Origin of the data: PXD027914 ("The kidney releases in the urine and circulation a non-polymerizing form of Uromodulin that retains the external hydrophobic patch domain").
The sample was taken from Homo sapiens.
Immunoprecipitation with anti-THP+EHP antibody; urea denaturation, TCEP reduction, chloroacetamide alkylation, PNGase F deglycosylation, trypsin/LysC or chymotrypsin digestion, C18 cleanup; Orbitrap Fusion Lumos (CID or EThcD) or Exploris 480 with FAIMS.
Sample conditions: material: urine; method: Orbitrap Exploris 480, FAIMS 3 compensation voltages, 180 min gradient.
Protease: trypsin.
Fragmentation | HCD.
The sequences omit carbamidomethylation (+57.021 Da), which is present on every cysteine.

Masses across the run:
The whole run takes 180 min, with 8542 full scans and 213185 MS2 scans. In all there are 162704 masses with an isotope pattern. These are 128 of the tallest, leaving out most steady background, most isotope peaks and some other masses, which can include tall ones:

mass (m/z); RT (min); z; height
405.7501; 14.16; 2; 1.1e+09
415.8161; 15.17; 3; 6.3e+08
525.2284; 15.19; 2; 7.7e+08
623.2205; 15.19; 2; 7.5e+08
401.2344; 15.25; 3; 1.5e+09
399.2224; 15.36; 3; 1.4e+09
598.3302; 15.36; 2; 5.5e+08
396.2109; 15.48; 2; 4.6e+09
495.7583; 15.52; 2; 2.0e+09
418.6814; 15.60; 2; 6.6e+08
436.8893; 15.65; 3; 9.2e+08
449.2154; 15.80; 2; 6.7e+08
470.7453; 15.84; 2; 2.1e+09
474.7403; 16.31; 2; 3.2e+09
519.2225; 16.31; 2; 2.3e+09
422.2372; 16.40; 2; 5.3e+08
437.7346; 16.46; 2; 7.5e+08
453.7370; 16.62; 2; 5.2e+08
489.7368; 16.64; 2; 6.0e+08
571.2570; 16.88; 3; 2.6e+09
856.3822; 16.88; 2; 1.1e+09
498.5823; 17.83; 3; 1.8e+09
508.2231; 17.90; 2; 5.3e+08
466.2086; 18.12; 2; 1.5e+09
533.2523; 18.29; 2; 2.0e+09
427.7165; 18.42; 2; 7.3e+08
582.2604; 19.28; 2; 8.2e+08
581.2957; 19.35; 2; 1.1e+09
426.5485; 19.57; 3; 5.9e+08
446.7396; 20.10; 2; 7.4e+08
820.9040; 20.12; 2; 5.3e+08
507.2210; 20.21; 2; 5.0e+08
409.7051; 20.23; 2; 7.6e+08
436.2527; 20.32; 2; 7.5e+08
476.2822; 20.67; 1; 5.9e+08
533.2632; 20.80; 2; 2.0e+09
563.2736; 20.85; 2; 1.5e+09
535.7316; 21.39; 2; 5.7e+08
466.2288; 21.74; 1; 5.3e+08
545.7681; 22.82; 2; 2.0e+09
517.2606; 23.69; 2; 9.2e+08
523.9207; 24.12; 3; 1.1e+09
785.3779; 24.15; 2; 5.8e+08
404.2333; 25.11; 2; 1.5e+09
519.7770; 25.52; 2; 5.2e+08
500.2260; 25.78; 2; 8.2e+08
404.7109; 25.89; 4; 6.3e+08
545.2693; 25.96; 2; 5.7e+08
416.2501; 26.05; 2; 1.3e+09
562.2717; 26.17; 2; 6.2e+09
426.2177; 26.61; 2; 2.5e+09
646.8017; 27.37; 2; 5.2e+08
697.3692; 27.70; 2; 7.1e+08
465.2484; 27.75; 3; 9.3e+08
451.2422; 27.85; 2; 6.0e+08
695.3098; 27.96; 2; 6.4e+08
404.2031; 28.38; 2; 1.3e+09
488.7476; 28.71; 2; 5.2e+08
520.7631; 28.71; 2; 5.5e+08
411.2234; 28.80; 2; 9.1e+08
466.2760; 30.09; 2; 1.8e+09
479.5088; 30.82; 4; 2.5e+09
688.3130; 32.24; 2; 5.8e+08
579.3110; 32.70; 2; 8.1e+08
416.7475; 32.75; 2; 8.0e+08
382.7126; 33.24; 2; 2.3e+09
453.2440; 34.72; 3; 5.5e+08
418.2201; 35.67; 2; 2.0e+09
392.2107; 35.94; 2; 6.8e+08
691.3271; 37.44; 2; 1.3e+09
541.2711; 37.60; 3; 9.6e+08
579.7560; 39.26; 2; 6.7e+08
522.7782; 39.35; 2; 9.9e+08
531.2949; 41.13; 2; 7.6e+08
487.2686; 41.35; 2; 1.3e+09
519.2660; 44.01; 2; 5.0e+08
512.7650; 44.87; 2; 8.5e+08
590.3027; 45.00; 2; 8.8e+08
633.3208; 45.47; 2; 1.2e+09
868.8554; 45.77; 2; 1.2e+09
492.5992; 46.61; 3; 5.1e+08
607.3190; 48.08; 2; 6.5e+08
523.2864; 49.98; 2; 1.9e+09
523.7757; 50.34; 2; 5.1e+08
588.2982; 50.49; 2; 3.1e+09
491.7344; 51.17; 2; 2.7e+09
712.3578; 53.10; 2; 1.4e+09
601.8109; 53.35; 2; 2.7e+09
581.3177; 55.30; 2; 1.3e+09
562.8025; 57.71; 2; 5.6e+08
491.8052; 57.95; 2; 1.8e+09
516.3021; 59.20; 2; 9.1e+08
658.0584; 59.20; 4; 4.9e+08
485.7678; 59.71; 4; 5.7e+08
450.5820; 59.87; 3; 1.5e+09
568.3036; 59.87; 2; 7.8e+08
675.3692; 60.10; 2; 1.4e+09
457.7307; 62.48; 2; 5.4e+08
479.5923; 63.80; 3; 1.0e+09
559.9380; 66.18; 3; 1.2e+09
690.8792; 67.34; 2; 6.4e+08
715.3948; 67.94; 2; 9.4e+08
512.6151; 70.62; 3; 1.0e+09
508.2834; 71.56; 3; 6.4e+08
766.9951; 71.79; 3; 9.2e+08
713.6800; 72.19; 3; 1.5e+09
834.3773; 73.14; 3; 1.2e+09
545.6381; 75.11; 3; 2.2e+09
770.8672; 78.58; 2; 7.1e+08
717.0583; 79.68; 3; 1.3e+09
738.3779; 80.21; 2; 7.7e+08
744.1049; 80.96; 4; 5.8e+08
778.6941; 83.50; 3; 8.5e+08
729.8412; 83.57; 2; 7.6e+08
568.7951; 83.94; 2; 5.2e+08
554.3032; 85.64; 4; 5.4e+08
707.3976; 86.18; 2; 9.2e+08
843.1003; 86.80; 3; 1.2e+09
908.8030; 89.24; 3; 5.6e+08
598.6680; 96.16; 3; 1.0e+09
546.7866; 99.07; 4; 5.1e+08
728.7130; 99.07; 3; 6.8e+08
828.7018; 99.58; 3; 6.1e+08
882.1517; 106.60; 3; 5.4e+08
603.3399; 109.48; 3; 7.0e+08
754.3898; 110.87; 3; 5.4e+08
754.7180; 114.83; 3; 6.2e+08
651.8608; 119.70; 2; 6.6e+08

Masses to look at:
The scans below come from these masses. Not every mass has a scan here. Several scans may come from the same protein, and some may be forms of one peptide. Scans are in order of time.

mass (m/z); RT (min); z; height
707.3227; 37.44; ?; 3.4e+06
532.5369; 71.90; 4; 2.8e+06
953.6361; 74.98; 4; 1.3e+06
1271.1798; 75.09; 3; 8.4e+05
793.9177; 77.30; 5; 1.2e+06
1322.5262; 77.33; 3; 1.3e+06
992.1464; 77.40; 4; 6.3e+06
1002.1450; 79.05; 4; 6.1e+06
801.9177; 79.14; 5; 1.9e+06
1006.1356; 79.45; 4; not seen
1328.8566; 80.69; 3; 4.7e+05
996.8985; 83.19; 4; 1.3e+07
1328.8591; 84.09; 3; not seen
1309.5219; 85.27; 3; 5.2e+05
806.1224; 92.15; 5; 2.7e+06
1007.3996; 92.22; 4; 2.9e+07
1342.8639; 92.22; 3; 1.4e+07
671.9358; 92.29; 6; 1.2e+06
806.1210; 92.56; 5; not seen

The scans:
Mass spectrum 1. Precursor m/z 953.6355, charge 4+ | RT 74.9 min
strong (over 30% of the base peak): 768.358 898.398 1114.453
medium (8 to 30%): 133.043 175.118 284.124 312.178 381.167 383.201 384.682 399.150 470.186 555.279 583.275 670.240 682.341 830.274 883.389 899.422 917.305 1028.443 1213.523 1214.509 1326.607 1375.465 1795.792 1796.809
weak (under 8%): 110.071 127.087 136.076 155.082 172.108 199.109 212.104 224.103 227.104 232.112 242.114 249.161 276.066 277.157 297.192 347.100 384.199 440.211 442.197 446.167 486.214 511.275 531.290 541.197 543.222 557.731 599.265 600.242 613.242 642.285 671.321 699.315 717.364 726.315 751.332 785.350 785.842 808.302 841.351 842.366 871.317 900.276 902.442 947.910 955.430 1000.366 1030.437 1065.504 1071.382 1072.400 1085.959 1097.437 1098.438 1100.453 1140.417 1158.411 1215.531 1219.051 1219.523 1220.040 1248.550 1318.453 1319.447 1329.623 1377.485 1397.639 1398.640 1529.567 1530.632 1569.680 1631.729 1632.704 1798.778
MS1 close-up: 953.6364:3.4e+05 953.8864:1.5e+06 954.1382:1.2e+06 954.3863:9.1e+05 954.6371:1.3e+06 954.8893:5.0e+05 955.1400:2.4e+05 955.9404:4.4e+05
Shortlist:
* GWHCECSPGSCGPGLDCVPEGDALVCADPCQAHR (0.99)
Protein: Uromodulin (UMOD, P07911)
Fragment ions:
- y6, 768.358
- y9, 1114.453
- y16 2+, 898.398
- internal-PEGD, 399.150
- y10, 1213.523
- b7, 917.305
- y6 2+, 384.682
- internal-PEGDAL, 583.275
- internal-PEGDA, 470.186
- y7, 883.389
- y16 13C, 1796.809
- y1, 175.118
- C(cam) immonium, 133.043
- b6, 830.274
- b5, 670.240
- b12, 1375.465
- y11, 1326.607
- b3, 381.167
- internal-PEG, 284.124
- y16, 1795.792
- y2, 312.178
- b10, 1158.411
- y15-NH3 2+, 841.351
- internal-PE, 227.104
- internal-PG, 155.082
- internal-DC, 276.066
- b9, 1071.382
- b11 13C, 1319.447
- b11, 1318.453
- H immonium, 110.071
- y7 2+, 442.197
- y12 13C, 1398.640
- internal-PG-CO, 127.087
- b4, 541.197
- y9 2+, 557.731
- y12, 1397.639
- y6-NH3, 751.332
- internal-CAD, 347.100
- y9-NH3 13C, 1098.438
- internal-SPG, 242.114
- internal-PGLDC, 543.222
- y14, 1569.680
- y16 3+, 599.265
- internal-GPG, 212.104
- y22 2+, 1219.051
- internal-PE-CO, 199.109
- y4, 511.275
- y9-NH3, 1097.437
- y14 2+, 785.350
- internal-SPG-H2O, 224.103

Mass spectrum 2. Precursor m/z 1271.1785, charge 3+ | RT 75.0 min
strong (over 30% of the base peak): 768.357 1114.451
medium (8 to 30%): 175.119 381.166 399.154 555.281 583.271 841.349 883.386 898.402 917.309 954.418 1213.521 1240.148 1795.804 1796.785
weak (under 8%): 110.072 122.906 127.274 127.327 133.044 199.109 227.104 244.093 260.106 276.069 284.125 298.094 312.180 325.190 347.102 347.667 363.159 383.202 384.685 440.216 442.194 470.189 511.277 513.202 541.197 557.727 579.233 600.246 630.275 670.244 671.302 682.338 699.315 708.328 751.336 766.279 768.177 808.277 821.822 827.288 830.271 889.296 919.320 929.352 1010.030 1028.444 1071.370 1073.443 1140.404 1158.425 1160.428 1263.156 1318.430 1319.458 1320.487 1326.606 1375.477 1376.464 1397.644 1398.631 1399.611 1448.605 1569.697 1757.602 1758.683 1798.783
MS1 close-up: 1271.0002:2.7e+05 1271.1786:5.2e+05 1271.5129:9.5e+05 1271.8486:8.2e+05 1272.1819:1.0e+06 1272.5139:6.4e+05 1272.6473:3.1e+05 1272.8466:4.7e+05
Same neutral mass as scan 1, at another charge and at about the same time. The peaks in common include scan 1's y9, y9 2+, y10, y11, y12, y14, y16 and y16 2+.
Shortlist:
* GWHCECSPGSCGPGLDCVPEGDALVCADPCQAHR (0.99)
Protein: Uromodulin (UMOD, P07911)
Fragment ions:
- y6, 768.357
- y9, 1114.451
- y16, 1795.804
- y10, 1213.521
- y1, 175.119
- b7, 917.309
- internal-PEGD, 399.154
- y16 2+, 898.402
- y7, 883.386
- y8, 954.418
- internal-PEGDAL, 583.271
- b3, 381.166
- y15-NH3 2+, 841.349
- b6, 830.271
- b12, 1375.477
- internal-PEGDA, 470.189
- y11, 1326.606
- b11, 1318.430
- b5, 670.244
- y12, 1397.644
- y6-NH3, 751.336
- b10, 1158.425
- y6 2+, 384.685
- y2, 312.180
- H immonium, 110.072
- internal-PEG, 284.125
- b9, 1071.370
- internal-PE, 227.104
- y12 2+, 699.315
- y5, 671.302
- b4, 541.197
- y26 2+, 1399.611
- y9 2+, 557.727
- y4, 511.277
- y14, 1569.697
- b15 2+, 821.822
- b10-H2O, 1140.404
- internal-CV, 260.106
- a4, 513.202
- internal-PE-CO, 199.109
- internal-CAD, 347.102
- C(cam) immonium, 133.044
- b3-H2O, 363.159
- y7 2+, 442.194
- internal-GPGL, 325.190
- internal-GDA, 244.093

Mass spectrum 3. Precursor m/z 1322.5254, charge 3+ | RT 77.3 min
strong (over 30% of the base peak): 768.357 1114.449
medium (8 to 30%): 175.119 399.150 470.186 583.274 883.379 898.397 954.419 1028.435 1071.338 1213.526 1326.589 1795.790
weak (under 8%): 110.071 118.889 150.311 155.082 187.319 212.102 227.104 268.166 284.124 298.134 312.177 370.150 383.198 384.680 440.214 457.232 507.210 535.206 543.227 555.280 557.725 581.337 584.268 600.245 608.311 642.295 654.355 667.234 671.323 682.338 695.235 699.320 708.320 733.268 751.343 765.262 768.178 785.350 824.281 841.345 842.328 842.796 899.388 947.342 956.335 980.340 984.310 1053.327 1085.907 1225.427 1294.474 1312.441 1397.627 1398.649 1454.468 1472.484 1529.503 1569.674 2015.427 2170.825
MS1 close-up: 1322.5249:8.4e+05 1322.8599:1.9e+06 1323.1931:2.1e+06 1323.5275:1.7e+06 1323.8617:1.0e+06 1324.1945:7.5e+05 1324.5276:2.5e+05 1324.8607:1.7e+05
Against scan 2, this peptide measures about 154.04 Da heavier. Recurring here: scan 2's y9 2+, y10, y11, y12, y12 2+, y14, y16 and y16 2+. Moved by the same mass: scan 2's b3 to 535.206 (b5 here), b4 to 695.235 (b6 here), b5 to 824.281 (b7 here), b6 to 984.310 (b8 here), b7 to 1071.338 (b9 here).
Shortlist:
* GD[-18.0106]GWHCECSPGSCGPGLDCVPEGDALVCADPCQAHR (0.80)
Protein: Uromodulin (UMOD, P07911), if the peptide is right
Fragment ions:
- y6, 768.357
- y9, 1114.449
- y16, 1795.790
- y16 2+, 898.397
- y10, 1213.526
- b9, 1071.338
- internal-PEGD, 399.150
- y8, 954.419
- y7, 883.379
- internal-PEGDAL, 583.274
- y1, 175.119
- internal-PEGDA, 470.186
- y11, 1326.589
- b8, 984.310
- b7, 824.281
- b14, 1529.503
- b6, 695.235
- b5, 535.206
- b9-H2O, 1053.327
- y15-NH3 2+, 841.345
- y12, 1397.627
- b18 2+, 956.335
- b13, 1472.484
- a5, 507.210
- b12, 1312.441
- b11, 1225.427
- y14, 1569.674
- y12 2+, 699.320
- y2, 312.177
- y6-NH3, 751.343
- internal-PEG, 284.124
- b20, 2170.825
- H immonium, 110.071
- internal-PE, 227.104
- b13-H2O, 1454.468
- y6 2+, 384.680
- internal-PGLDCV, 642.295
- internal-PGLDC, 543.227
- b20 2+, 1085.907
- y14 2+, 785.350
- internal-PG, 155.082
- internal-GPG, 212.102
- internal-PGL, 268.166
- y9 2+, 557.725
- b14 2+, 765.262
- b18-H2O 2+, 947.342

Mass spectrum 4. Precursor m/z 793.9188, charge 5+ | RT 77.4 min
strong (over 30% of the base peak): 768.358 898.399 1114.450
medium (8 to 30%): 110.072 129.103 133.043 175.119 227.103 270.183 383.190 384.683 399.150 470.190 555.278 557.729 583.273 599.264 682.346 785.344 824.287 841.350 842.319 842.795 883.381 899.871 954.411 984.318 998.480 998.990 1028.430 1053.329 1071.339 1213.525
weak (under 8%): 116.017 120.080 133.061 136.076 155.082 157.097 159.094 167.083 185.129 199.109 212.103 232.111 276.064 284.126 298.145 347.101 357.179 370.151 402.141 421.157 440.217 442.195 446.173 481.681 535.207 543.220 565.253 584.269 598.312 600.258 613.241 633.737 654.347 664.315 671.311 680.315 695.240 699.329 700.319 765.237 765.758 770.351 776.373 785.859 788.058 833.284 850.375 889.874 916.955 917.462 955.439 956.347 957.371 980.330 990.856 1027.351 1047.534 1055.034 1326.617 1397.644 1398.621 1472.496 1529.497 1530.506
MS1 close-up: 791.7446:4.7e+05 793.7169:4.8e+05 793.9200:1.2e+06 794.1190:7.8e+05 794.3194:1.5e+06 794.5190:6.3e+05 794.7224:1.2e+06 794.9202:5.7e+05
Relative to scan 2, this peptide measures about 154.04 Da heavier. Shared peaks include scan 2's y8, y9, y9 2+, y10, y11, y12, y12 2+ and y16 2+. Shifted by that mass: that scan's b3 to 535.207 (b5 here), b4 to 695.240 (b6 here), b5 to 824.287 (b7 here), b6 to 984.318 (b8 here), b7 to 1071.339 (b9 here).
Shortlist:
* GD[-18.0106]GWHCECSPGSCGPGLDCVPEGDALVCADPCQAHR (0.75)
* GDGWHCE[-18.0106]CSPGSCGPGLDCVPEGDALVCADPCQAHR (0.05)
The site of the modification is ambiguous.
Protein: Uromodulin (UMOD, P07911)
Fragment ions for the leading candidate:
- y6, 768.358
- y16 2+, 898.399
- y9, 1114.450
- y6 2+, 384.683
- b9, 1071.339
- internal-PEGD, 399.150
- C(cam) immonium, 133.043
- internal-PEGDAL, 583.273
- y10, 1213.525
- y16 3+, 599.264
- y8, 954.411
- y7, 883.381
- y15-NH3 2+, 841.350
- y1, 175.119
- internal-PE, 227.103
- internal-PGLD, 383.190
- H immonium, 110.072
- y9 2+, 557.729
- b9-H2O, 1053.329
- internal-PEGDA, 470.190
- b7, 824.287
- b8, 984.318
- y14 2+, 785.344
- internal-PEG, 284.126
- internal-CAD, 347.101
- internal-PE-CO, 199.109
- b14 13C, 1530.506
- b16-H2O 2+, 833.284
- internal-DC, 276.064
- y11, 1326.617
- b18 2+, 956.347
- b13, 1472.496
- b14, 1529.497
- b19-H2O 2+, 1027.351
- internal-GDAL, 357.179
- internal-GPG, 212.103
- y5, 671.311
- b6, 695.240
- internal-PG, 155.082
- y16-NH3 2+, 889.874
- y12, 1397.644
- b5, 535.207
- y12 2+, 699.329
- internal-GLDC, 446.173
- y7 2+, 442.195
- W immonium, 159.094
- internal-AL, 185.129

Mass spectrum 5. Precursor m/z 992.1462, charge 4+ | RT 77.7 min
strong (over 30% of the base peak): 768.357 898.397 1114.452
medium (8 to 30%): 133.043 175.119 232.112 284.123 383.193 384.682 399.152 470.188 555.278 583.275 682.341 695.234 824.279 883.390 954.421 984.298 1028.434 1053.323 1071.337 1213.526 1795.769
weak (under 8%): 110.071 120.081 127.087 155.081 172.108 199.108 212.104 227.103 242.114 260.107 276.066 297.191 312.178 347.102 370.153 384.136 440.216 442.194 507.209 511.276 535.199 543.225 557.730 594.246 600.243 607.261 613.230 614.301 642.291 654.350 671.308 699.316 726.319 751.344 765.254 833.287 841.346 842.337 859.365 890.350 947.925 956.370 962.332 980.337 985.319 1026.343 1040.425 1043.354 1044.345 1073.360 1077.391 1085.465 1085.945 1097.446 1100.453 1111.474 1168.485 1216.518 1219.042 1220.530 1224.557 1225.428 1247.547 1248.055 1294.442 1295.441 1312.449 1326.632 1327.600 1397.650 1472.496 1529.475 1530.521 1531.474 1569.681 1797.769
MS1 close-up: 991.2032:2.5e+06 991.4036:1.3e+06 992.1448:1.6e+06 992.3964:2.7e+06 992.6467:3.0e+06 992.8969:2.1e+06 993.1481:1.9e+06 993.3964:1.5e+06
Against scan 2, the neutral mass is about 154.04 Da heavier. Shared peaks include that scan's y9, y9 2+, y10, y12, y12 2+, y14, y16 and y16 2+. Shifted by that mass: that scan's b3 to 535.199 (b5 here), b4 to 695.234 (b6 here), b5 to 824.279 (b7 here), b6 to 984.298 (b8 here), b7 to 1071.337 (b9 here).
Shortlist:
* GD[-18.0106]GWHCECSPGSCGPGLDCVPEGDALVCADPCQAHR (0.80)
Protein: Uromodulin (UMOD, P07911), if the peptide is right
Fragment ions:
- y6, 768.357
- y9, 1114.452
- y16 2+, 898.397
- b9, 1071.337
- y10, 1213.526
- internal-PEGD, 399.152
- y6 2+, 384.682
- y7, 883.390
- internal-PGLD, 383.193
- y1, 175.119
- internal-PEGDAL, 583.275
- y8, 954.421
- b7, 824.279
- C(cam) immonium, 133.043
- internal-PEGDA, 470.188
- b9-H2O, 1053.323
- y16, 1795.769
- b8, 984.298
- internal-PEG, 284.123
- b6, 695.234
- internal-CV-CO, 232.112
- b5, 535.199
- internal-PG, 155.081
- b14, 1529.475
- y15-NH3 2+, 841.346
- internal-PGLDCV, 642.291
- y5, 671.308
- y2, 312.178
- y12 2+, 699.316
- y9-NH3, 1097.446
- y9 2+, 557.730
- y22 2+, 1219.042
- internal-PE, 227.103
- y12, 1397.650
- internal-DC, 276.066
- internal-CV, 260.107
- b12, 1312.449
- b11, 1225.428
- internal-SPG, 242.114
- y23 2+ 13C, 1248.055
- y19 2+, 1085.465
- internal-GPG, 212.104
- H immonium, 110.071
- y4, 511.276
- internal-CAD, 347.102
- y14, 1569.681
- a5, 507.209
- internal-PE-CO, 199.108
- b13, 1472.496
- internal-PG-CO, 127.087
- b14 2+, 765.254
- y17 2+, 947.925
- b16-H2O 2+, 833.287
- y6-NH3, 751.344
- y7 2+, 442.194
- internal-PGLDC, 543.225
- y23 2+, 1247.547
- y10 2+, 607.261
- b12-H2O 13C, 1295.441
- internal-PCQAH, 594.246
- b12-H2O, 1294.442

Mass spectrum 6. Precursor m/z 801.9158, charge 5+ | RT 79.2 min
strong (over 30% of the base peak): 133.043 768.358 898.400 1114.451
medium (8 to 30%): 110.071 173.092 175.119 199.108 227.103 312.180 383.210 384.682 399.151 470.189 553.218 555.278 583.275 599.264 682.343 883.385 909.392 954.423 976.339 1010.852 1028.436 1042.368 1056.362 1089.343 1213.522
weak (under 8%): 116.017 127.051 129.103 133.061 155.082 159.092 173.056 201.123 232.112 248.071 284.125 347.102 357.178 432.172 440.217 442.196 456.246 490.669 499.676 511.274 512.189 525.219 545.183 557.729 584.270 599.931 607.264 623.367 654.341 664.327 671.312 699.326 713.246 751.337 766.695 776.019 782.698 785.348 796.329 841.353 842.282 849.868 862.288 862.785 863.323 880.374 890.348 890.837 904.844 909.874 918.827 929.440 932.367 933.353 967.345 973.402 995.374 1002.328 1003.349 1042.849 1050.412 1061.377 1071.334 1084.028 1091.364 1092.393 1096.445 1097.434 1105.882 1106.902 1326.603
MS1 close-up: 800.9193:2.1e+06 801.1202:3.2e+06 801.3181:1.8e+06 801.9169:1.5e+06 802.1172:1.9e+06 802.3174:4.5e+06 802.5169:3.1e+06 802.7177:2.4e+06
Shortlist: not identified

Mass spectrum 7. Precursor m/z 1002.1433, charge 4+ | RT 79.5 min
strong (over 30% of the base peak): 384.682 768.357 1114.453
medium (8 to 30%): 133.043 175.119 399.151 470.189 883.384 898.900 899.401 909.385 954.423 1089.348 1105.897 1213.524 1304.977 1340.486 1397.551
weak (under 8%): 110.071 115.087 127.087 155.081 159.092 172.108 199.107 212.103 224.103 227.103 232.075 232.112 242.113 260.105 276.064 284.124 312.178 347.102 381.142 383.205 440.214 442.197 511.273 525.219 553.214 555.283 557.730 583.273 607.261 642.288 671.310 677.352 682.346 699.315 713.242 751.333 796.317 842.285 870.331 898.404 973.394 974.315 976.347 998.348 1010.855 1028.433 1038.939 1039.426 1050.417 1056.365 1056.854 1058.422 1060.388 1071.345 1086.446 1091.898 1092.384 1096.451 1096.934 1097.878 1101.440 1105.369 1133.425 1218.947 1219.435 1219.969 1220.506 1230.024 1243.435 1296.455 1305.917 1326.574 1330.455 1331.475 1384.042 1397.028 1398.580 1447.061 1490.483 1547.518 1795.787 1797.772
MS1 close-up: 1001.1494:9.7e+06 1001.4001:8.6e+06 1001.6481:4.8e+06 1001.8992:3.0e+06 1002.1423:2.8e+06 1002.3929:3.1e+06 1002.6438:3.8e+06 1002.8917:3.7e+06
Compared with scan 2, this peptide measures about 194.03 Da heavier. Recurring here: scan 2's y7 2+, y8, y9, y9 2+, y10, y12 2+, y16 and y16 2+.
Shortlist:
* GDGWHCECSPGSCGPGLDCVPEGDALVCADPCQAHR, carrying a sodium ion in place of a proton (+21.982 Da) at an undetermined site (0.90)
Protein: Uromodulin (UMOD, P07911)
Fragment ions:
- y6, 768.357
- y9, 1114.453
- y6 2+, 384.682
- internal-PEGD, 399.151
- b20 2+, 1105.897
- y10, 1213.524
- y7, 883.384
- y8, 954.423
- y1, 175.119
- b25 2+, 1340.486
- b9, 1089.348
- y16 2+ 13C2, 899.401
- C(cam) immonium, 133.043
- internal-PEGDA, 470.189
- b24 2+, 1304.977
- y16 2+ 13C, 898.900
- y2, 312.178
- b5, 553.214
- b19 2+, 1056.365
- y9 2+, 557.730
- y5, 671.310
- y16 2+, 898.404
- internal-PE, 227.103
- internal-CAD, 347.102
- H immonium, 110.071
- b7, 842.285
- b26 2+, 1397.028
- y7 2+, 442.197
- y6-NH3, 751.333
- y4, 511.273
- internal-PEGDAL, 583.273
- y10 2+, 607.261
- internal-PEG, 284.124
- y19 2+, 1096.451
- internal-PG, 155.081
- internal-CV, 260.105
- b9-H2O, 1071.345
- b6, 713.242
- b18 2+, 976.347
- a5, 525.219
- y16, 1795.787
- internal-PE-CO, 199.107
- b25-H2O 2+, 1331.475
- b12, 1330.455
- internal-GPG, 212.103
- W immonium, 159.092
- b13, 1490.483
- y22 2+, 1230.024
- internal-CV-CO, 232.112
- b14, 1547.518
- y12 2+, 699.315
- internal-SPG-H2O, 224.103
- internal-SPG, 242.113
- b22 2+, 1218.947
- b11, 1243.435
- internal-CA, 232.075
- internal-PG-CO, 127.087

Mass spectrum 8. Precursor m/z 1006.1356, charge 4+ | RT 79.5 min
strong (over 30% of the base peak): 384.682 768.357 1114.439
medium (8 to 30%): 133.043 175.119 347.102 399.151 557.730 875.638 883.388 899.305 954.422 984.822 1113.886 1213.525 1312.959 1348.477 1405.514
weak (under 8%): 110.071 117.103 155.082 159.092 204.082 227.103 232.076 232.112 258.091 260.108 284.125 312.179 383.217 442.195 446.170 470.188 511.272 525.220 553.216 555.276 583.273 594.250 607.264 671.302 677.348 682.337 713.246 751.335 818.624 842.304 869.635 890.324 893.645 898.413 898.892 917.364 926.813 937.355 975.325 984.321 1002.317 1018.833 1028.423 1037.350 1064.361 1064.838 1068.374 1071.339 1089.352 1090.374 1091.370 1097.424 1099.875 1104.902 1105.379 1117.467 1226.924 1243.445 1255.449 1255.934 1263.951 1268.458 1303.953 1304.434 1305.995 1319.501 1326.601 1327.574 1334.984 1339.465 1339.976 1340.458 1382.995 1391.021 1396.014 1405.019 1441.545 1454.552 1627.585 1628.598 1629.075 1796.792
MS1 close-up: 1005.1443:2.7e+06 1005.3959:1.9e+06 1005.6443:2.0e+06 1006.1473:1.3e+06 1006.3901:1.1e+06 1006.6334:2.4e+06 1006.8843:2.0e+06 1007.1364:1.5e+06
Shortlist: not identified

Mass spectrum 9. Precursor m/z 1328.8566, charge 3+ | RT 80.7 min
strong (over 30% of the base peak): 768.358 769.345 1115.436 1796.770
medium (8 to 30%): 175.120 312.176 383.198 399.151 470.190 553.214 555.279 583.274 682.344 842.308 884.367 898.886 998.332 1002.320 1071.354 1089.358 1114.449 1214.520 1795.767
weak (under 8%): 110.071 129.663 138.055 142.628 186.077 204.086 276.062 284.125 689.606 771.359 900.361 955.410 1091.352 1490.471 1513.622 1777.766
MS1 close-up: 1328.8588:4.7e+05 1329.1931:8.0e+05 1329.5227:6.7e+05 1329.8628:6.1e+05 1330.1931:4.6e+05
Against scan 7, this peptide measures about 21.00 Da lighter. The peaks in common include scan 7's b5, b9, b13, y1 and y2.
Shortlist:
* GDGWHCECSPGSCGPGLDCVPEGDALVCADPCQ[+0.9840]AHR (0.80)
Protein: Uromodulin (UMOD, P07911), if the peptide is right
Fragment ions:
- y6, 769.345
- y9, 1115.436
- y16, 1796.770
- y16 2+, 898.886
- internal-PEGD, 399.151
- b9, 1089.358
- internal-PEGDAL, 583.274
- y10, 1214.520
- y1, 175.120
- b5, 553.214
- y2, 312.176
- internal-PEGDA, 470.190
- y7, 884.367
- b9-H2O, 1071.354
- b8, 1002.320
- b13, 1490.471
- internal-PEG, 284.125
- H immonium, 110.071
- y8, 955.410

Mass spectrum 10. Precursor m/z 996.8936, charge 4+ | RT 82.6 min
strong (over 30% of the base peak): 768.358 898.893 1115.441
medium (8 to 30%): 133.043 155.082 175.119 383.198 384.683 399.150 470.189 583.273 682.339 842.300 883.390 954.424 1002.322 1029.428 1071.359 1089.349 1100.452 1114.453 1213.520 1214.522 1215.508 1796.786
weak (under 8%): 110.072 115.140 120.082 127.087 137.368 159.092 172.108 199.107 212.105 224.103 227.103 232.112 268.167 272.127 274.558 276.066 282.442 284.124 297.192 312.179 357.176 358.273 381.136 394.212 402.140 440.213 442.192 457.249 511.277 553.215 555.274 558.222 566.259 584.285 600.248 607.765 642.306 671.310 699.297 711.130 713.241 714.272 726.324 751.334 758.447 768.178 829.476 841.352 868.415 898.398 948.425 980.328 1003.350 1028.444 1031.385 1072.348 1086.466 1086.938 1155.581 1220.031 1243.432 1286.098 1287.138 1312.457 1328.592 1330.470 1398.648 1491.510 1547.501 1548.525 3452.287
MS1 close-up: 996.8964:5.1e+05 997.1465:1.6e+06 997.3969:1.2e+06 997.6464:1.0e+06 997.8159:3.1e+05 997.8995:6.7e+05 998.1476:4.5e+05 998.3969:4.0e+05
Shortlist: no peptide assigned

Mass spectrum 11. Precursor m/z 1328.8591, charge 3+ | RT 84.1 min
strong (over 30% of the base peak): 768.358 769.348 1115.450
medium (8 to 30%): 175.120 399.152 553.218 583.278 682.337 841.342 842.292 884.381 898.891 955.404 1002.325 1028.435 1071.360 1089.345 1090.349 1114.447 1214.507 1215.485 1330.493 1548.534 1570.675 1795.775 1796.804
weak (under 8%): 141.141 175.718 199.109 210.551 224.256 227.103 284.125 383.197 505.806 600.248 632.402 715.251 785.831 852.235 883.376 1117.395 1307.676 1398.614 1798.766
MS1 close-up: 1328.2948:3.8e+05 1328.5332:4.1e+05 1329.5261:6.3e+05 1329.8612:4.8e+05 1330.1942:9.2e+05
Against scan 7, this peptide measures about 20.99 Da lighter. Recurring here: scan 7's b5, b7, b9 and y1.
Shortlist:
* GDGWHCECSPGSCGPGLDCVPEGDALVCADPCQ[+0.9840]AHR (0.80)
Protein: Uromodulin (UMOD, P07911), if the peptide is right
Fragment ions:
- y6, 769.348
- y9, 1115.450
- y16, 1796.804
- y10, 1214.507
- y1, 175.120
- internal-PEGD, 399.152
- b5, 553.218
- internal-PEGDAL, 583.278
- b9 13C, 1090.349
- y16 2+, 898.891
- y18 2+, 1028.435
- b9, 1089.345
- y15-H2O 2+, 841.342
- y8, 955.404
- y7, 884.381
- y14, 1570.675
- b7, 842.292
- b8, 1002.325
- b9-H2O, 1071.360
- y12, 1398.614
- y14 2+, 785.831
- internal-PE-CO, 199.109
- internal-PEG, 284.125
- internal-PE, 227.103

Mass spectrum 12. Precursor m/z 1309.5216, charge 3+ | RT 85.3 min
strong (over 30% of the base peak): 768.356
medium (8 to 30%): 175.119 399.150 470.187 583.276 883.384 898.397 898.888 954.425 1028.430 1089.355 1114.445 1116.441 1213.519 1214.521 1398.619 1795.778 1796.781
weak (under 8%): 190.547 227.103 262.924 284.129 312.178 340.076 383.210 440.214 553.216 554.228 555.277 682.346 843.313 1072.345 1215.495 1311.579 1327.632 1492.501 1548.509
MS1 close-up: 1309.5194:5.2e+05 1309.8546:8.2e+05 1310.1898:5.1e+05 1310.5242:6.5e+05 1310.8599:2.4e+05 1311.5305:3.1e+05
Relative to scan 2, the neutral mass is about 115.03 Da heavier. Recurring here: that scan's y2, y6, y7, y8, y9, y10, y16 and y16 2+.
Shortlist:
* DGWHCECSPGSCGPGLDCVPEGDALVCADPCQAHR (0.90)
Protein: Uromodulin (UMOD, P07911)
Fragment ions:
- y6, 768.356
- y9, 1114.445
- y16 13C, 1796.781
- y10 13C, 1214.521
- y10, 1213.519
- internal-PEGD, 399.150
- y16, 1795.778
- y7, 883.384
- y1, 175.119
- internal-PEGDA, 470.187
- y16 2+, 898.397
- y8, 954.425
- y2, 312.178
- y3, 383.210
- internal-PE, 227.103

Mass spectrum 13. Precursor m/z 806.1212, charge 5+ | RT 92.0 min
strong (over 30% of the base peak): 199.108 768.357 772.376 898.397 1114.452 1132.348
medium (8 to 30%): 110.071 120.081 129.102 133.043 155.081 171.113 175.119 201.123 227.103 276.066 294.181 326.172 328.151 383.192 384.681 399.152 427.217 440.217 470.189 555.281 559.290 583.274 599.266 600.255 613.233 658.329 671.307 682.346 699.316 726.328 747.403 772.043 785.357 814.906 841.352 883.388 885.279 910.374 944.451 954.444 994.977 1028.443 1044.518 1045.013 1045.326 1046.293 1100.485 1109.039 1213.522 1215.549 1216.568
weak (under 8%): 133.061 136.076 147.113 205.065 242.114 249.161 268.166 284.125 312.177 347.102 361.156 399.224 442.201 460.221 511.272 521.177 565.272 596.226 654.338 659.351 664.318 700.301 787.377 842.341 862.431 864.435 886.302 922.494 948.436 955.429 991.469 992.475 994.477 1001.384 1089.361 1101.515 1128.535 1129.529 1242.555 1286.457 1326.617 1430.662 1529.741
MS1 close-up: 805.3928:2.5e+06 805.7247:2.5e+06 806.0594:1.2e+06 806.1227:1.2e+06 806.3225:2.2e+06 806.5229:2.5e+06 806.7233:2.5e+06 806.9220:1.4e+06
Shortlist:
* [+43.0058]-GDGWHCECSPGSCGPGLDCVPEGDALVCADPCQAHR (0.35)
Protein: Uromodulin (UMOD, P07911), if the peptide is right
Fragment ions:
- y6, 768.357
- y16 2+, 898.397
- y9, 1114.452
- b9, 1132.348
- C(cam) immonium, 133.043
- y6 2+, 384.681
- internal-PEGD, 399.152
- y16 3+, 599.266
- internal-PEGDAL, 583.274
- y10, 1213.522
- y7, 883.388
- internal-PEGDA, 470.189
- internal-PGLD, 383.192
- y1, 175.119
- y15-NH3 2+, 841.352
- b8, 1045.326
- b7, 885.279
- y14 2+, 785.357
- H immonium, 110.071
- internal-VPE, 326.172
- y12 2+, 699.316
- y5, 671.307
- internal-PEG, 284.125
- internal-CAD, 347.102
- internal-DALV, 399.224
- b5, 596.226
- y2, 312.177
- y4, 511.272
- internal-SPG, 242.114
- y11, 1326.617
- y7 2+, 442.201
- b11, 1286.457
- internal-PGL, 268.166

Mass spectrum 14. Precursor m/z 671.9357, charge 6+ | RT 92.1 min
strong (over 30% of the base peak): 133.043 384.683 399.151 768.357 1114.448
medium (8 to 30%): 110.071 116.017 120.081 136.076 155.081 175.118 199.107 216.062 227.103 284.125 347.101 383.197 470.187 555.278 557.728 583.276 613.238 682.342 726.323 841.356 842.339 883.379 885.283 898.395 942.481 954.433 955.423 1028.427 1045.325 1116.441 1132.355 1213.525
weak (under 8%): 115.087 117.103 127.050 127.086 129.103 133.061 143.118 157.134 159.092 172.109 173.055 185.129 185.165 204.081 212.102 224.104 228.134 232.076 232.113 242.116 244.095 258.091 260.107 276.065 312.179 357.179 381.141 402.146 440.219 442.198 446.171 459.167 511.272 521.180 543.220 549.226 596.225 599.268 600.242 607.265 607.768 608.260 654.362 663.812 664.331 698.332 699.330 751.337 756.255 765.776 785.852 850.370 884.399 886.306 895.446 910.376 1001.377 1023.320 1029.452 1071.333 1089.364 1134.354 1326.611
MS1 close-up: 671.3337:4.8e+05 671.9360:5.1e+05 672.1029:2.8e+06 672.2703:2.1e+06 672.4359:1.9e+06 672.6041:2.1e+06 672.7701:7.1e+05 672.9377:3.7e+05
Relative to scan 7, the neutral mass is about 21.03 Da heavier. The peaks in common include that scan's y7 2+, y8, y9, y9 2+, y10, y10 2+, y12 2+ and y16 2+.
Shortlist:
* [+43.0058]-GDGWHCECSPGSCGPGLDCVPEGDALVCADPCQAHR (0.90)
Protein: Uromodulin (UMOD, P07911)
Fragment ions:
- y6, 768.357
- C(cam) immonium, 133.043
- y6 2+, 384.683
- internal-PEGD, 399.151
- y9, 1114.448
- internal-PEGDAL, 583.276
- y7, 883.379
- y16 2+, 898.395
- y8, 954.433
- y9 2+, 557.728
- b7, 885.283
- internal-PE, 227.103
- y10, 1213.525
- b9, 1132.355
- y1, 175.118
- internal-CAD, 347.101
- internal-PEGDA, 470.187
- y15-NH3 2+, 841.356
- internal-PGLD, 383.197
- internal-PE-CO, 199.107
- internal-PG, 155.081
- b2, 216.062
- H immonium, 110.071
- internal-PEG, 284.125
- b8, 1045.325
- y4, 511.272
- b6, 756.255
- y16 3+, 599.268
- internal-CV, 260.107
- internal-DC, 276.065
- y10 2+ 13C, 607.768
- y7 2+, 442.198
- b5, 596.225
- internal-GDAL, 357.179
- internal-SPG-H2O, 224.104
- y2, 312.179
- b4, 459.167
- W immonium, 159.092
- y10 2+, 607.265
- internal-DG, 173.055
- internal-CA, 232.076
- internal-AL, 185.129
- internal-AL-CO, 157.134
- y6-NH3, 751.337
- internal-CV-CO, 232.113
- y9-NH3 2+, 549.226
- internal-CA-CO, 204.081
- internal-SPG, 242.116
- internal-GLDC, 446.171
- y12 2+, 699.330
- internal-CSPG, 402.146
- y11 2+, 663.812
- internal-PC, 258.091
- internal-PG-CO, 127.086
- y11, 1326.611
- internal-GPG, 212.102
- internal-GDA, 244.095

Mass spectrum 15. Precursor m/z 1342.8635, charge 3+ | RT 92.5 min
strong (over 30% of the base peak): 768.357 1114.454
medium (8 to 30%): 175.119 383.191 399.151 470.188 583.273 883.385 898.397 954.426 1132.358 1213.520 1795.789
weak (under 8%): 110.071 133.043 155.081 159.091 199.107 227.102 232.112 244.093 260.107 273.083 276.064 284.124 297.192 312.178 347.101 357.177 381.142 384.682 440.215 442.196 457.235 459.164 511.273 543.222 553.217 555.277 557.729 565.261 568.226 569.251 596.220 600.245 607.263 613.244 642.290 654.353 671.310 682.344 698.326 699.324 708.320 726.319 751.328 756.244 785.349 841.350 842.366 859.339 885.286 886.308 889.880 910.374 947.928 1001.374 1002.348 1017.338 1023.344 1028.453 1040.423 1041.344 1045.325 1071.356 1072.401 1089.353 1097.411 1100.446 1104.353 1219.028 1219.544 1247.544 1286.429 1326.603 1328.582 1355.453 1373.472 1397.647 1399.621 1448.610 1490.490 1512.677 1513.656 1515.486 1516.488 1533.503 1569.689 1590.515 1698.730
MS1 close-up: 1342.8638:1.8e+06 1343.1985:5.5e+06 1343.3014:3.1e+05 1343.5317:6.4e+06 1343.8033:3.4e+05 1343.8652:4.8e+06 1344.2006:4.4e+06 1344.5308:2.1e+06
The same neutral mass as scan 14, at another charge and at about the same time. Recurring here: that scan's y8, y9, y9 2+, y10, y10 2+, y11, y12 2+ and y16 2+.
Shortlist:
* [+43.0058]-GDGWHCECSPGSCGPGLDCVPEGDALVCADPCQAHR (0.85)
Protein: Uromodulin (UMOD, P07911)
Fragment ions:
- y6, 768.357
- y9, 1114.454
- y16, 1795.789
- y10, 1213.520
- y16 2+, 898.397
- b9, 1132.358
- internal-PEGD, 399.151
- y1, 175.119
- y7, 883.385
- internal-PEGDAL, 583.273
- y8, 954.426
- internal-PGLD, 383.191
- internal-PEGDA, 470.188
- b8, 1045.325
- y6 2+, 384.682
- y15-NH3 2+, 841.350
- b5, 596.220
- y11, 1326.603
- y2, 312.178
- H immonium, 110.071
- internal-PE, 227.102
- internal-PEG, 284.124
- y12, 1397.647
- y12 2+, 699.324
- y14, 1569.689
- y5, 671.310
- y9 2+, 557.729
- b14, 1590.515
- b13, 1533.503
- y6-NH3, 751.328
- y4, 511.273
- b11, 1286.429
- internal-CAD, 347.101
- y7 2+, 442.196
- internal-DC, 276.064
- C(cam) immonium, 133.043
- y14 2+, 785.349
- internal-PG, 155.081
- y10 2+, 607.263
- b12, 1373.472
- W immonium, 159.091
- y13, 1512.677
- internal-PGLDC, 543.222
- y17 2+, 947.928
- a5, 568.226
- b12-H2O, 1355.453
- b4, 459.164
- internal-CV, 260.107
- b3, 273.083
- internal-PGLDCV, 642.290
- internal-PE-CO, 199.107
- b13-H2O 13C, 1516.488
- internal-CV-CO, 232.112
- internal-GDAL, 357.177
- b13-H2O, 1515.486
- y16-NH3 2+, 889.880
- y22 2+, 1219.028
- y15, 1698.730
- internal-GDA, 244.093
- y23 2+, 1247.544

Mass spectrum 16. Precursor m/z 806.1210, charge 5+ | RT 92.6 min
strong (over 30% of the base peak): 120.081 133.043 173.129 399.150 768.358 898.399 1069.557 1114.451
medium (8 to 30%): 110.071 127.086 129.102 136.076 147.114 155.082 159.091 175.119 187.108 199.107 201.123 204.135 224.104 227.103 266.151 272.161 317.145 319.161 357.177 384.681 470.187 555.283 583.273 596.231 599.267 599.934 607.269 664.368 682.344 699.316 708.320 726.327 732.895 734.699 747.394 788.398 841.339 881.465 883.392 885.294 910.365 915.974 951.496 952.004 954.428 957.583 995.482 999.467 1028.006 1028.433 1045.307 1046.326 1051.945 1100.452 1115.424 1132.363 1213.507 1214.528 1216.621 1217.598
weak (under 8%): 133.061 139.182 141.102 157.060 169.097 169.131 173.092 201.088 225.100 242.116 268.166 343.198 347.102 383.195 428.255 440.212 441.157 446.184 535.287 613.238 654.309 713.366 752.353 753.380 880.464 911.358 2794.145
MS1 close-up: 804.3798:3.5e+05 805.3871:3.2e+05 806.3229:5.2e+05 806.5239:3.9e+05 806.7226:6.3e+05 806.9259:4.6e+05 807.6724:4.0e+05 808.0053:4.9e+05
Shortlist:
* [+43.0058]-GDGWHCECSPGSCGPGLDCVPEGDALVCADPCQAHR (0.35)
Protein: Uromodulin (UMOD, P07911), if the peptide is right
Fragment ions:
- y6, 768.358
- y16 2+, 898.399
- y9, 1114.451
- internal-PEGD, 399.150
- C(cam) immonium, 133.043
- y1, 175.119
- b9, 1132.363
- y16 3+, 599.267
- internal-PEGDAL, 583.273
- y6 2+, 384.681
- b7, 885.294
- H immonium, 110.071
- y10, 1213.507
- internal-PEGDA, 470.187
- y7, 883.392
- y8, 954.428
- b8, 1045.307
- W immonium, 159.091
- internal-GDAL, 357.177
- y12 2+, 699.316
- y10 2+, 607.269
- internal-SPG-H2O, 224.104
- b5, 596.231
- internal-PGLD, 383.195
- internal-CAD, 347.102
- b4-H2O, 441.157
- internal-SPG, 242.116
- internal-PGL, 268.166

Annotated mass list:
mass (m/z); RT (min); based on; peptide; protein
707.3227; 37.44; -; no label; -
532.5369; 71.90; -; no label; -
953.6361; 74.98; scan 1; GWHCECSPGSCGPGLDCVPEGDALVCADPCQAHR; UMOD
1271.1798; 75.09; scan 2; GWHCECSPGSCGPGLDCVPEGDALVCADPCQAHR; UMOD
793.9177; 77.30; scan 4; GD[-18.0106]GWHCECSPGSCGPGLDCVPEGDALVCADPCQAHR (site uncertain); UMOD
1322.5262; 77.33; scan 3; GD[-18.0106]GWHCECSPGSCGPGLDCVPEGDALVCADPCQAHR (uncertain); UMOD, if the peptide is right
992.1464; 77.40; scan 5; GD[-18.0106]GWHCECSPGSCGPGLDCVPEGDALVCADPCQAHR (uncertain); UMOD, if the peptide is right
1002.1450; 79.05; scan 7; GDGWHCECSPGSCGPGLDCVPEGDALVCADPCQAHR with a sodium ion in place of a proton (+21.982 Da) (unlocalised); UMOD
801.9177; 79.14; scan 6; no label; -
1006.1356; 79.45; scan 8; no label; -
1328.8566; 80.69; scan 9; GDGWHCECSPGSCGPGLDCVPEGDALVCADPCQ[+0.9840]AHR (uncertain); UMOD, if the peptide is right
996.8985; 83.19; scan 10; no label; -
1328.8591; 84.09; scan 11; GDGWHCECSPGSCGPGLDCVPEGDALVCADPCQ[+0.9840]AHR (uncertain); UMOD, if the peptide is right
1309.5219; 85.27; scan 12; DGWHCECSPGSCGPGLDCVPEGDALVCADPCQAHR; UMOD
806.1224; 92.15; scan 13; [+43.0058]-GDGWHCECSPGSCGPGLDCVPEGDALVCADPCQAHR (only a guess); UMOD, if the peptide is right
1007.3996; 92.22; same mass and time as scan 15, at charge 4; [+43.0058]-GDGWHCECSPGSCGPGLDCVPEGDALVCADPCQAHR; UMOD
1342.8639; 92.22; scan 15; [+43.0058]-GDGWHCECSPGSCGPGLDCVPEGDALVCADPCQAHR; UMOD
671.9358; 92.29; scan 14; [+43.0058]-GDGWHCECSPGSCGPGLDCVPEGDALVCADPCQAHR; UMOD
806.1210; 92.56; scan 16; [+43.0058]-GDGWHCECSPGSCGPGLDCVPEGDALVCADPCQAHR (only a guess); UMOD, if the peptide is right

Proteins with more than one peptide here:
- Scans 1, 2, 4, 7, 12, 14 and 15: 3 peptides of Uromodulin (UMOD, P07911). These scans cover residues 143-178 of its 640 residues. Scans 3, 5, 9, 11, 13 and 16 may belong here too.